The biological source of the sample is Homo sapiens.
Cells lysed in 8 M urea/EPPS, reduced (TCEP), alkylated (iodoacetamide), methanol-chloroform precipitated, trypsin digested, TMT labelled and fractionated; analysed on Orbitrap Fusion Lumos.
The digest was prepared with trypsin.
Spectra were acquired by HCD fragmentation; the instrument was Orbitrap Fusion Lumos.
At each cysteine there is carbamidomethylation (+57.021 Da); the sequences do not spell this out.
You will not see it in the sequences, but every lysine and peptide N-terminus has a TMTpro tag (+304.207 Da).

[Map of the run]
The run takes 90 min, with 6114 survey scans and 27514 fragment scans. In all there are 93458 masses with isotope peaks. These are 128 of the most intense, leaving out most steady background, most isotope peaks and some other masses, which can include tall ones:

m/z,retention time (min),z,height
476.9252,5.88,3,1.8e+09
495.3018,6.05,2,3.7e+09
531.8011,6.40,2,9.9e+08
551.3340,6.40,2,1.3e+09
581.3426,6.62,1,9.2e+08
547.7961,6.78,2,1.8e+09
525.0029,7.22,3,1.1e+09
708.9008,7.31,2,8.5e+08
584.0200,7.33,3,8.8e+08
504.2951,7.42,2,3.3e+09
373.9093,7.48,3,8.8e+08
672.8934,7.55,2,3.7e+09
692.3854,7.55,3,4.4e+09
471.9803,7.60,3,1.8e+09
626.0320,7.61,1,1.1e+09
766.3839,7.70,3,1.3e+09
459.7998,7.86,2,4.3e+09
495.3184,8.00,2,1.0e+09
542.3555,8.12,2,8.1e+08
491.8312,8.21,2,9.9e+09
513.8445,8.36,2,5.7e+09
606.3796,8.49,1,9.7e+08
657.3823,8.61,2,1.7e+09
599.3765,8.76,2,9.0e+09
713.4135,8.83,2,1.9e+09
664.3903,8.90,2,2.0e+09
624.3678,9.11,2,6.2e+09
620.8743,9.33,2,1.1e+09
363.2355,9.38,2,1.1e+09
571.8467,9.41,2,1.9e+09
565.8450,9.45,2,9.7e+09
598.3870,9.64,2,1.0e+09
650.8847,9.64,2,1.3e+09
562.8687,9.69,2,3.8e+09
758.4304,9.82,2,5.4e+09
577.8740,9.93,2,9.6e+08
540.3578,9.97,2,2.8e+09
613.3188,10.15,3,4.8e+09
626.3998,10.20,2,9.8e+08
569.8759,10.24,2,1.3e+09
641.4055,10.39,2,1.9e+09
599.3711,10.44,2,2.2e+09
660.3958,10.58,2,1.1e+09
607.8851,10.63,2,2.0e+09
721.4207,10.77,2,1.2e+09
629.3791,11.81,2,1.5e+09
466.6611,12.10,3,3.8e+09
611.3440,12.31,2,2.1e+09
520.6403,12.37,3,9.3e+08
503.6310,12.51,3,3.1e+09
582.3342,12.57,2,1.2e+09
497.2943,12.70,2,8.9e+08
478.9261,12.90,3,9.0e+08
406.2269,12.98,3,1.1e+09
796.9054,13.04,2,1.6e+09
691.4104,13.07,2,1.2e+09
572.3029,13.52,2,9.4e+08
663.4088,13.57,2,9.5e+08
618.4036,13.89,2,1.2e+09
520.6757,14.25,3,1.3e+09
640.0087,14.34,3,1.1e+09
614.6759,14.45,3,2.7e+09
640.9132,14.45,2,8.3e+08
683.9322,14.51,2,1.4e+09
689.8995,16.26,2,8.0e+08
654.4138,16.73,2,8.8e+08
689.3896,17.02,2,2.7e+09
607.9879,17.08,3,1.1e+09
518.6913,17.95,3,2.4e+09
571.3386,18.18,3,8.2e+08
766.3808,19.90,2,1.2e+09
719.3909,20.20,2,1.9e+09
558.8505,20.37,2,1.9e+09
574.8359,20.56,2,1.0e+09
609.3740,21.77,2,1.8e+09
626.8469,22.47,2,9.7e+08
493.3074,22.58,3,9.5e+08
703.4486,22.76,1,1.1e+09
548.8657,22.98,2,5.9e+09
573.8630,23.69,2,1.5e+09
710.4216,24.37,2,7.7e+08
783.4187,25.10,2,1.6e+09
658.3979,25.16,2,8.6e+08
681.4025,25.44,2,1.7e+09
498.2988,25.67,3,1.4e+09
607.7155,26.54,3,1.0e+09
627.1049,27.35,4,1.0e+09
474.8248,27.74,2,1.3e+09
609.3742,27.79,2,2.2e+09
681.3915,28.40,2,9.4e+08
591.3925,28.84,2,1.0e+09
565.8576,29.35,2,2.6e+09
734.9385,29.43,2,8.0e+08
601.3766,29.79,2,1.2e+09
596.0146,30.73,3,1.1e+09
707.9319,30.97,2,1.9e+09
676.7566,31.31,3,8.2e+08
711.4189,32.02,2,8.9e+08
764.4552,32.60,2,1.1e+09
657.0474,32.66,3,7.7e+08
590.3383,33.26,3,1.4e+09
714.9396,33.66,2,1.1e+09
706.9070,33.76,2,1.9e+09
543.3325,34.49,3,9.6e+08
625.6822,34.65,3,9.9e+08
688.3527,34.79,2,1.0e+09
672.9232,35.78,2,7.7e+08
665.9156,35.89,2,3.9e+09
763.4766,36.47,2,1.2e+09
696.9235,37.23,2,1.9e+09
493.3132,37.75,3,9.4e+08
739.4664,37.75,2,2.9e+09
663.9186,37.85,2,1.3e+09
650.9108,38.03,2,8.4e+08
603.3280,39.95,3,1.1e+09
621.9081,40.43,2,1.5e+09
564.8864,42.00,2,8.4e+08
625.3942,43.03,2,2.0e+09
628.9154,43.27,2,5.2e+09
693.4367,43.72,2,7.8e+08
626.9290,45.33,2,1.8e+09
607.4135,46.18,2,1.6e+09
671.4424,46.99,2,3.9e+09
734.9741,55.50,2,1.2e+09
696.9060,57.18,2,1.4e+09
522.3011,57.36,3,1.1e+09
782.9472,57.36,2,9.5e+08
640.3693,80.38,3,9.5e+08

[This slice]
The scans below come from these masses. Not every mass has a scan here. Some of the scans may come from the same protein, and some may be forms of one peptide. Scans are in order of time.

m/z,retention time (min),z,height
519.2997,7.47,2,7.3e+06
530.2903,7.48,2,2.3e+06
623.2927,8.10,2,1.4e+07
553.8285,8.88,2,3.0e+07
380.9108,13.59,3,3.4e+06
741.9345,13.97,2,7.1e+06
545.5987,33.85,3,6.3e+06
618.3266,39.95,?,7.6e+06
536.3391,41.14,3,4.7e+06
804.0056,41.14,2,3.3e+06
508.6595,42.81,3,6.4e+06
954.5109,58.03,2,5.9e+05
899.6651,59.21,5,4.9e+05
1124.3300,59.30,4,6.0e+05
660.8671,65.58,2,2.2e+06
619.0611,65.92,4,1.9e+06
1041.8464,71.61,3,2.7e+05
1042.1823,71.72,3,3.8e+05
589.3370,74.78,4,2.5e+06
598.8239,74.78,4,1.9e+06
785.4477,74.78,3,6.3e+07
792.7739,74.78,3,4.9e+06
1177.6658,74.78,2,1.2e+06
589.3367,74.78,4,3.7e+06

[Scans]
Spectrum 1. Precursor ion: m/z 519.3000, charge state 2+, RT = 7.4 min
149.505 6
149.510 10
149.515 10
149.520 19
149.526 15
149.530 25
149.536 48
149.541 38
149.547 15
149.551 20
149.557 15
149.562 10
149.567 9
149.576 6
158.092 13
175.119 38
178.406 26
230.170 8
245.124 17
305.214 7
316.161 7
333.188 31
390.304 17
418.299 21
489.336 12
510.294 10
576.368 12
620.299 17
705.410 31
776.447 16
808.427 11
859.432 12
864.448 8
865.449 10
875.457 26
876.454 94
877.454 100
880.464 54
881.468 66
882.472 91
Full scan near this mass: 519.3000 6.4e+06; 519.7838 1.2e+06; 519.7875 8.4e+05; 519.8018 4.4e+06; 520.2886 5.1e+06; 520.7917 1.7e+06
Peak identities:
- 175.119: y(1)
- 333.188: y(3)
- 620.299: y(6)
- 418.299: b(1)
- 489.336: b(2)
- 576.368: b(3)
- 705.410: b(4)
- 776.447: b(5)
- 158.092: y(1)-NH3
- 245.124: y(2)-NH3
- 316.161: y(3)-NH3
- 390.304: a(1)
- 510.294: precursor-H2O^2
- 305.214: intact tag
Shortlist:
  IASEASR | very strong, 99%

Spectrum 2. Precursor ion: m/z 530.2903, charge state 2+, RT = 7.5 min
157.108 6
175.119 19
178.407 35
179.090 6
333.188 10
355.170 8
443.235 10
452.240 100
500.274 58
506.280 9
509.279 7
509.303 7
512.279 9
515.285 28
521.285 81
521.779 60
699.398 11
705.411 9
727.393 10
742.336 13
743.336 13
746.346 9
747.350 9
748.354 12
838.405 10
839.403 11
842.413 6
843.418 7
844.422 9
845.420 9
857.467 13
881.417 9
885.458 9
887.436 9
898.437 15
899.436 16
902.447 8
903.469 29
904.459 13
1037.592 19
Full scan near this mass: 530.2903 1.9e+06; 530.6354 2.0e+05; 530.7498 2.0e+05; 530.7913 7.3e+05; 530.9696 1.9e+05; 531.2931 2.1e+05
Peak identities: no assignments
Shortlist: unidentified

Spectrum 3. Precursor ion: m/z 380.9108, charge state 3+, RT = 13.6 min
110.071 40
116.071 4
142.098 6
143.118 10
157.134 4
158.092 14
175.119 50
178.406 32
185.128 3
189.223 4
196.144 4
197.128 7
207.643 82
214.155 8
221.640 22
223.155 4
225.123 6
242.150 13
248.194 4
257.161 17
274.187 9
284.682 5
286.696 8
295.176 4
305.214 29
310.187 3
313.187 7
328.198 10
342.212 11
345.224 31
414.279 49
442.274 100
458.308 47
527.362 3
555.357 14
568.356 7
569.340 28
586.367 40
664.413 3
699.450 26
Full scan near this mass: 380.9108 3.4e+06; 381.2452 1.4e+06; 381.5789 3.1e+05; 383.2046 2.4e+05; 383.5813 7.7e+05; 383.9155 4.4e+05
Peak identities:
- 175.119: y(1)
- 274.187: y(2)
- 345.224: y(3)
- 458.308: y(4)
- 586.367: y(5)
- 699.450: y(6)
- 442.274: b(1)
- 221.640: b(1)^2
- 555.357: b(2)
- 342.212: b(3)^2
- 158.092: y(1)-NH3
- 257.161: y(2)-NH3
- 328.198: y(3)-NH3
- 569.340: y(5)-NH3
- 414.279: a(1)
- 527.362: a(2)
- 157.134: internal-LA-CO
- 185.128: internal-LA
- 214.155: internal-LQ-CO
- 242.150: internal-LQ
- 313.187: internal-QLA
- 110.071: Imm-H
- 305.214: intact tag
Shortlist:
  HLQLAVR | very strong, 99%

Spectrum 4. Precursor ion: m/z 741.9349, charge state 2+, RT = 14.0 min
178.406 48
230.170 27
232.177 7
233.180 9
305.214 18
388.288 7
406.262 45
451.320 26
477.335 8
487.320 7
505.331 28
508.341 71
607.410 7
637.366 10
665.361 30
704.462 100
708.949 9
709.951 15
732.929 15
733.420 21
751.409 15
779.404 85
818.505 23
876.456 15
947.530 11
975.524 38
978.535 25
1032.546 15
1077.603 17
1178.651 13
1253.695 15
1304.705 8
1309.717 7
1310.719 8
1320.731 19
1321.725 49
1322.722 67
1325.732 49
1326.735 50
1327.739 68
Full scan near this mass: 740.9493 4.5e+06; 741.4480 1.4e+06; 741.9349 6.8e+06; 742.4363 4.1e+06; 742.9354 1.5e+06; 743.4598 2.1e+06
Peak identities:
- 451.320: y(1)
- 508.341: y(2)
- 607.410: y(3)
- 704.462: y(4)
- 818.505: y(5)
- 978.535: y(6)
- 1077.603: y(7)
- 406.262: b(1)
- 505.331: b(2)
- 665.361: b(3)
- 779.404: b(4)
- 876.456: b(5)
- 975.524: b(6)
- 1032.546: b(7)
- 487.320: b(2)-H2O
- 477.335: a(2)
- 637.366: a(3)
- 751.409: a(4)
- 947.530: a(6)
- 732.929: precursor-H2O^2
- 733.420: precursor-NH3^2
- 305.214: intact tag
Shortlist:
  TVCNPVGK | very strong, 99%

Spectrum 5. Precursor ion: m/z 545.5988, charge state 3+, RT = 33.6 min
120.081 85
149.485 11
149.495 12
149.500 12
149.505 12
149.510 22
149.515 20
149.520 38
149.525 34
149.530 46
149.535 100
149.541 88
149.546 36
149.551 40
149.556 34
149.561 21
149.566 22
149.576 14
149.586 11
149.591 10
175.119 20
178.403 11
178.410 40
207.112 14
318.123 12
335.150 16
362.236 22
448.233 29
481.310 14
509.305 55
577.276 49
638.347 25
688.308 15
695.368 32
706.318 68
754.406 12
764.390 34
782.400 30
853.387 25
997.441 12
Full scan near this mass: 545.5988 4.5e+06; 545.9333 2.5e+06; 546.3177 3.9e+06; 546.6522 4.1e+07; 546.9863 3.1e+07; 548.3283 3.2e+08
Peak identities:
- 175.119: y(1)
- 335.150: y(2)
- 448.233: y(3)
- 577.276: y(4)
- 706.318: y(5)
- 853.387: y(6)
- 997.441: y(8)
- 362.236: b(1)
- 509.305: b(2)
- 638.347: b(3)
- 695.368: b(4)
- 782.400: b(5)
- 318.123: y(2)-NH3
- 688.308: y(5)-H2O
- 764.390: b(5)-H2O
- 481.310: a(2)
- 754.406: a(5)
- 120.081: Imm-F
Shortlist:
  GFEGSFEELCR | very strong, 99%

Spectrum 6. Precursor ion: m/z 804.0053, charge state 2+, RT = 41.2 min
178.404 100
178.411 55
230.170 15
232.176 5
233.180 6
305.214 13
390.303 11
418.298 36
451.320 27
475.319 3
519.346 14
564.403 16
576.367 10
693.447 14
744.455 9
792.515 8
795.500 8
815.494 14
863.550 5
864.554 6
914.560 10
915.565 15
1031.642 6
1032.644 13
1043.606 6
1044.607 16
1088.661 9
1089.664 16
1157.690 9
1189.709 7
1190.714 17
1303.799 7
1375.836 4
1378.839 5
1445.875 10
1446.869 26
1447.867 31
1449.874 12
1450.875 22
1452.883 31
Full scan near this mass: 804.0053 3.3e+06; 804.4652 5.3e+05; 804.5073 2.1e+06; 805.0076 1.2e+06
Peak identities:
- 451.320: y(1)
- 564.403: y(2)
- 693.447: y(3)
- 792.515: y(4)
- 863.550: y(5)
- 1031.642: y(7)
- 1088.661: y(8)
- 1189.709: y(9)
- 418.298: b(1)
- 519.346: b(2)
- 576.367: b(3)
- 744.455: b(5)
- 815.494: b(6)
- 914.560: b(7)
- 1043.606: b(8)
- 390.303: a(1)
- 305.214: intact tag
Shortlist:
  LTGPAAVELK | very strong, 99%

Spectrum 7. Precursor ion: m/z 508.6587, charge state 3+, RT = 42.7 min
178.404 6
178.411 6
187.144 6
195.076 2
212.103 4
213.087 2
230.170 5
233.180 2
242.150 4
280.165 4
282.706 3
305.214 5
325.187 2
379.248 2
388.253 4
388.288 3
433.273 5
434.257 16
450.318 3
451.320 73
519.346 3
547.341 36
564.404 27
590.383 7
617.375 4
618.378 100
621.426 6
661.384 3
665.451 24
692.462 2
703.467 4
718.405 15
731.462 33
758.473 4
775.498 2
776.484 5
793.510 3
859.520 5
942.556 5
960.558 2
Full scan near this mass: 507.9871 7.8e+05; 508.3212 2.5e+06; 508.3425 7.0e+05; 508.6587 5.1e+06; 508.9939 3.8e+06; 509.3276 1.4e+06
Peak identities:
- 451.320: y(1)
- 564.404: y(2)
- 282.706: y(2)^2
- 665.451: y(3)
- 793.510: y(4)
- 434.257: b(1)
- 547.341: b(2)
- 618.378: b(3)
- 731.462: b(4)
- 859.520: b(5)
- 775.498: y(4)-H2O
- 776.484: y(4)-NH3
- 388.253: y(4)-H2O^2
- 942.556: b(6)-H2O
- 519.346: a(2)
- 590.383: a(3)
- 703.467: a(4)
- 242.150: internal-LQ
- 305.214: intact tag
Shortlist:
  ELALQTLK | very strong, 99%

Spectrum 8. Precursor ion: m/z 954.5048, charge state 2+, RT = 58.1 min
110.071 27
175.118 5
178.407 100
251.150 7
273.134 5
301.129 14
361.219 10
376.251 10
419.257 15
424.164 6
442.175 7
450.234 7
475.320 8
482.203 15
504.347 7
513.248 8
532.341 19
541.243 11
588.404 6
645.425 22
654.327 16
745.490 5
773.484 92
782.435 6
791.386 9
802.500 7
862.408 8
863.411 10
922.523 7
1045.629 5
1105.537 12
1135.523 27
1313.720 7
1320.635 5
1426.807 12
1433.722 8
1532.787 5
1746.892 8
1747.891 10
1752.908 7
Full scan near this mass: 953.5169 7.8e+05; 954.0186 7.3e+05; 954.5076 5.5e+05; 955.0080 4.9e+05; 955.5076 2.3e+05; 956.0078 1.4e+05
Peak identities:
- 482.203: y(3)
- 1135.523: y(9)
- 419.257: b(1)
- 532.341: b(2)
- 645.425: b(3)
- 773.484: b(4)
- 1313.720: b(9)
- 1426.807: b(10)
- 782.435: b(11)^2
- 504.347: a(2)
- 745.490: a(4)
- 251.150: internal-LH
- 273.134: internal-HY-CO
- 301.129: internal-HY
- 442.175: internal-PPSC
- 541.243: internal-PPSCV
- 654.327: internal-PPSCVL
- 110.071: Imm-H
Shortlist:
  NIIQPPSCVLHYY | very strong, 99%

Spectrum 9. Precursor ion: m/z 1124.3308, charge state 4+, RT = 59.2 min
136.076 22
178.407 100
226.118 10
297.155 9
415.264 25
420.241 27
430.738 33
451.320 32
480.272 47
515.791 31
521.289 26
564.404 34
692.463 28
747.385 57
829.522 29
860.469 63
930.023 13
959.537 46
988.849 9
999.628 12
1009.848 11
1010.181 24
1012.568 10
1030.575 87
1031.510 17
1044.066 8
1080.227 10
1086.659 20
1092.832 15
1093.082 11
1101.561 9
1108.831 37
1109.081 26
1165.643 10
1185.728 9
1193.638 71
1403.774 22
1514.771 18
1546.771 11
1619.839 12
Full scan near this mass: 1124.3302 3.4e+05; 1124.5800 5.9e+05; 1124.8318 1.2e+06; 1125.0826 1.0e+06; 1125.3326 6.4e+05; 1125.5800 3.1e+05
Peak identities:
- 451.320: y(1)
- 564.404: y(2)
- 692.463: y(3)
- 829.522: y(4)
- 415.264: y(4)^2
- 999.628: y(6)
- 1086.659: y(7)
- 1185.728: y(8)
- 930.023: y(15)^2
- 1044.066: y(18)^2
- 420.241: b(1)
- 521.289: b(2)
- 747.385: b(4)
- 860.469: b(5)
- 959.537: b(6)
- 1030.575: b(7)
- 1193.638: b(8)
- 1403.774: b(10)
- 1012.568: b(7)-H2O
- 1165.643: a(8)
- 226.118: internal-PQ
- 297.155: internal-PQA
- 136.076: Imm-Y
Shortlist:
  DTPELVAYPLPQASSSYM(+15.99)HGGNPSGSVVM(+15.99)VSGLHQLK | strong, 90%

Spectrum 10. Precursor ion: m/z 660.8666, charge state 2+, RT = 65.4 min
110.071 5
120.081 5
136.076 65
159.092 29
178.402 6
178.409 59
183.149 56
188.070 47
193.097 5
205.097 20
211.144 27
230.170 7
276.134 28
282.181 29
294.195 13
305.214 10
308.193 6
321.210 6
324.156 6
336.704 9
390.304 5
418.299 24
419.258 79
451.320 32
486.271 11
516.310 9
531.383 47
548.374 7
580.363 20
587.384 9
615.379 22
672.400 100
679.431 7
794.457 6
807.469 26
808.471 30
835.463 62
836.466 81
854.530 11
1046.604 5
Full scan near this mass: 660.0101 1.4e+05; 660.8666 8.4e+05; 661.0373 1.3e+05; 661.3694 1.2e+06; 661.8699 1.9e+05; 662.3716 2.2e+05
Peak identities:
- 205.097: y(1)
- 276.134: y(2)
- 486.271: y(4)
- 419.258: b(1)
- 516.310: b(2)
- 615.379: b(3)
- 672.400: b(4)
- 835.463: b(5)
- 587.384: a(3)
- 807.469: a(5)
- 183.149: internal-PL-CO
- 211.144: internal-PL
- 282.181: internal-PLA
- 136.076: Imm-Y
- 159.092: Imm-W
- 305.214: intact tag
Shortlist:
  NPVGYPLAW | very strong, 99%

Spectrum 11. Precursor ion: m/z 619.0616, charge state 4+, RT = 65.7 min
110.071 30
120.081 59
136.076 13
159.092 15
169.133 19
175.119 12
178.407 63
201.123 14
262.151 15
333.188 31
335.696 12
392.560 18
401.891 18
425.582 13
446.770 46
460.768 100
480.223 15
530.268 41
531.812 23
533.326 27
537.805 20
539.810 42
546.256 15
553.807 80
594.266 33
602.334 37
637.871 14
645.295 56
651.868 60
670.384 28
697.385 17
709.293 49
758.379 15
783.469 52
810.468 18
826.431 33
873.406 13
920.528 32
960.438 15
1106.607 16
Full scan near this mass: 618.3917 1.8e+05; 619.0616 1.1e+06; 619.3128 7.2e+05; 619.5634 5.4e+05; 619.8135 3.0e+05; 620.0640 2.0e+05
Peak identities:
- 175.119: y(1)
- 262.151: y(2)
- 333.188: y(3)
- 480.223: y(4)
- 594.266: y(5)
- 709.293: y(6)
- 533.326: b(2)
- 670.384: b(3)
- 335.696: b(3)^2
- 783.469: b(4)
- 920.528: b(5)
- 460.768: b(5)^2
- 1106.607: b(6)
- 553.807: b(6)^2
- 602.334: b(7)^2
- 401.891: b(7)^3
- 651.868: b(8)^2
- 826.431: b(11)^2
- 530.268: y(5)-CH4SO
- 645.295: y(6)-CH4SO
- 758.379: y(7)-CH4SO
- 873.406: y(8)-CH4SO
- 960.438: y(9)-CH4SO
- 546.256: internal-PVFSD
- 110.071: Imm-H
- 120.081: Imm-F
- 159.092: Imm-W
Shortlist:
  LDHLHWPVFSDLDNM(+15.99)ASR | very strong, 99%

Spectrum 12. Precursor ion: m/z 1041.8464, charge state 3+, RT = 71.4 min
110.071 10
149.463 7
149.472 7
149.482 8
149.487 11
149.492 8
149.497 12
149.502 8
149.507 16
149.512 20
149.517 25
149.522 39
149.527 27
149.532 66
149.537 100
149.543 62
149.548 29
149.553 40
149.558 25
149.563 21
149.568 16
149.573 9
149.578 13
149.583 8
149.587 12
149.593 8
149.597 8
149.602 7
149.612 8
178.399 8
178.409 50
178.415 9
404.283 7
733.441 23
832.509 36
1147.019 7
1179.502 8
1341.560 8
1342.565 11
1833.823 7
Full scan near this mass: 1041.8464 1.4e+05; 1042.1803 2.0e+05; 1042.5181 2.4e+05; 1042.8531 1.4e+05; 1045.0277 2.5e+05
Peak identities:
- 1341.560: y(12)
- 404.283: b(1)
- 733.441: b(4)
- 832.509: b(5)
- 110.071: Imm-H
- 1342.565: y(12) iso1
Shortlist:
  VSIEVPPEHPFFVYGQGWSSCSPGR | weak, 60%

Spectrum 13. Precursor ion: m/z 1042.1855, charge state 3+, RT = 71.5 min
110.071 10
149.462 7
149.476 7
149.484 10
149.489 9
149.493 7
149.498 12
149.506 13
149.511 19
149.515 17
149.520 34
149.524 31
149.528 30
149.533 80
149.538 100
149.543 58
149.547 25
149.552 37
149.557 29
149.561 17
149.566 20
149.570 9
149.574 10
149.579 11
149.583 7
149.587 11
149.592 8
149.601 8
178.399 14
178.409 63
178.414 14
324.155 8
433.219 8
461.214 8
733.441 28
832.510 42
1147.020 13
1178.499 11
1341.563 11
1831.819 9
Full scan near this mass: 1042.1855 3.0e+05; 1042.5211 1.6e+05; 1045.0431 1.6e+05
Peak identities:
- 1178.499: y(11)
- 1341.563: y(12)
- 1831.819: y(16)
- 733.441: b(4)
- 832.510: b(5)
- 110.071: Imm-H
Shortlist:
  VSIEVPPEHPFFVYGQGWSSCSPGR selected as M+1 | weak, 60%

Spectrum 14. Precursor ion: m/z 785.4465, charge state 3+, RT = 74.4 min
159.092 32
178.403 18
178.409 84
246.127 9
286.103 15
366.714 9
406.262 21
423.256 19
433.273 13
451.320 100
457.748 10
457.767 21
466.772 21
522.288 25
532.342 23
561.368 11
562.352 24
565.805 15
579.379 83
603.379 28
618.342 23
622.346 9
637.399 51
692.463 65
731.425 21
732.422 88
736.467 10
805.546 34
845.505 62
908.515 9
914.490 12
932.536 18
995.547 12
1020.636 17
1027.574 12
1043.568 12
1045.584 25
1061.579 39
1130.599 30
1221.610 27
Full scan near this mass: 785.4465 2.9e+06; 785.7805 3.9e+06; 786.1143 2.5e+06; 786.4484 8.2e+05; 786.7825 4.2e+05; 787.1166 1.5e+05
Peak identities:
- 451.320: y(1)
- 579.379: y(2)
- 692.463: y(3)
- 805.546: y(4)
- 1020.636: y(7)
- 433.273: b(1)
- 532.342: b(2)
- 603.379: b(3)
- 732.422: b(4)
- 845.505: b(5)
- 932.536: b(6)
- 1061.579: b(7)
- 1221.610: b(8)
- 561.368: y(2)-H2O
- 562.352: y(2)-NH3
- 1043.568: b(7)-H2O
Shortlist:
  QVAELSECIGSALIQK | very strong, 99%
Probably co-isolated: TPDINSLWQSGDVWK, charge 3, m/z 785.43; its peaks: b(3) 618.342, y(2) 637.399, b(4) 731.425, y(3) 736.467, y(5) 908.515, y(6) 995.547, b(7) 1045.584

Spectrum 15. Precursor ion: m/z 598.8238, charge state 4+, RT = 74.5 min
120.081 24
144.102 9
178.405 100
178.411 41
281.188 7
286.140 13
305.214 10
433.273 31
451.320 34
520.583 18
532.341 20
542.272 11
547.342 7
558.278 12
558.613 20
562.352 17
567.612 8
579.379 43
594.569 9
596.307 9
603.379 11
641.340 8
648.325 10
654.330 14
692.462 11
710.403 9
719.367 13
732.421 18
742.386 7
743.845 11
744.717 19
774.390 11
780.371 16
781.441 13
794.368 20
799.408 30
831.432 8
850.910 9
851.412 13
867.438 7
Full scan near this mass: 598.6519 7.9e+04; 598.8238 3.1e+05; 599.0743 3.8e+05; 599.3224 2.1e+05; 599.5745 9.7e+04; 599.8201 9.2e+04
Compared with scan 14, this peptide measures about 37.95 Da heavier. Recurring here: that scan's b(1), b(2), b(3), b(4), y(1), y(2) and y(3).
Peak identities:
- 451.320: y(1)
- 579.379: y(2)
- 692.462: y(3)
- 774.390: y(11)^2
- 433.273: b(1)
- 532.341: b(2)
- 603.379: b(3)
- 732.421: b(4)
- 562.352: y(2)-NH3
- 594.569: precursor-NH3^4
- 305.214: intact tag
Shortlist:
  QVAELSECIGSALIQK with a calcium ion in place of two protons (+37.947 Da) (unlocalised) | strong, 90%

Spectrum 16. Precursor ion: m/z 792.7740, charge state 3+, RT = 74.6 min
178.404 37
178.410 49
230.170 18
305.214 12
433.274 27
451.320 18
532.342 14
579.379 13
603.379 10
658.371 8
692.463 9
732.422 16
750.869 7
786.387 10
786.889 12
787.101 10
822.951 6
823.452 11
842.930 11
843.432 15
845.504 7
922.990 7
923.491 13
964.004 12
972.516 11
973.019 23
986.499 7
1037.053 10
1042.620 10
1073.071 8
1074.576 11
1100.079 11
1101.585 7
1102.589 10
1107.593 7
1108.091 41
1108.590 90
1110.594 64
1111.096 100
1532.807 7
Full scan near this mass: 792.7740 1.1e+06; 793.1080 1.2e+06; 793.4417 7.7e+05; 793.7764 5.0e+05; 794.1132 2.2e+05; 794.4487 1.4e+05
Peak identities: no assignments
Shortlist: unassigned

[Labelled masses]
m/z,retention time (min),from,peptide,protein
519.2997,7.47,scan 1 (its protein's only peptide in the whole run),IASEASR,H2BC13 (or a close relative) (rests on one peptide)
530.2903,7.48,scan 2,unknown,-
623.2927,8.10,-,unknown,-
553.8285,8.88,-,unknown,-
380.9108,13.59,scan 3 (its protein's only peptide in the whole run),HLQLAVR,H2AC21 (rests on one peptide)
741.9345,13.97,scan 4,TVCNPVGK,HNRNPLL
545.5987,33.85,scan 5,GFEGSFEELCR,ACSL1
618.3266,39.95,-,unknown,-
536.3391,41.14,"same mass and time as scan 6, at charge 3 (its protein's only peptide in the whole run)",LTGPAAVELK,PPP1R13B (rests on one peptide)
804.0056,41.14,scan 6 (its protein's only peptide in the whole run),LTGPAAVELK,PPP1R13B (rests on one peptide)
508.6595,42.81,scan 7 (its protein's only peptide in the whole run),ELALQTLK,DDX54 (rests on one peptide)
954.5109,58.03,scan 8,NIIQPPSCVLHYY,HNRNPLL
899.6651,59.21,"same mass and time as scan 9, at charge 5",DTPELVAYPLPQASSSYM(+15.99)HGGNPSGSVVM(+15.99)VSGLHQLK,HNRNPLL
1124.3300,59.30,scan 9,DTPELVAYPLPQASSSYM(+15.99)HGGNPSGSVVM(+15.99)VSGLHQLK,HNRNPLL
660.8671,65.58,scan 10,NPVGYPLAW,ERAP1
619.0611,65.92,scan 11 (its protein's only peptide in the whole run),LDHLHWPVFSDLDNM(+15.99)ASR,EEF2K (rests on one peptide)
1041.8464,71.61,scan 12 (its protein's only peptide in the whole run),VSIEVPPEHPFFVYGQGWSSCSPGR (uncertain),"ATXN1L, if the peptide is right (rests on one peptide)"
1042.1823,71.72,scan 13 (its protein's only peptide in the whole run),VSIEVPPEHPFFVYGQGWSSCSPGR selected as M+1 (uncertain),"ATXN1L, if the peptide is right (rests on one peptide)"
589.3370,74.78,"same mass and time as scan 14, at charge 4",QVAELSECIGSALIQK,ACSL1
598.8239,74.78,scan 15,"QVAELSECIGSALIQK and a calcium ion in place of two protons (+37.947 Da), position not fixed by the fragments",ACSL1
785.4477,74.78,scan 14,QVAELSECIGSALIQK,ACSL1
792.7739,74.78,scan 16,unknown,-
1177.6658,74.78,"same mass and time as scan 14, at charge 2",QVAELSECIGSALIQK,ACSL1
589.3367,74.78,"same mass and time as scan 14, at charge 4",QVAELSECIGSALIQK,ACSL1

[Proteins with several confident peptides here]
- Scans 4, 8 and 9: 3 peptides of Heterogeneous nuclear ribonucleoprotein L-like (HNRNPLL, Q8WVV9). These scans cover residues 187-194, 310-346 and 447-459 of its 542 residues.
- Scans 5, 14 and 15: 2 peptides of Long-chain-fatty-acid--CoA ligase 1 (ACSL1, P33121). These scans cover residues 125-140 and 616-626 of its 698 residues.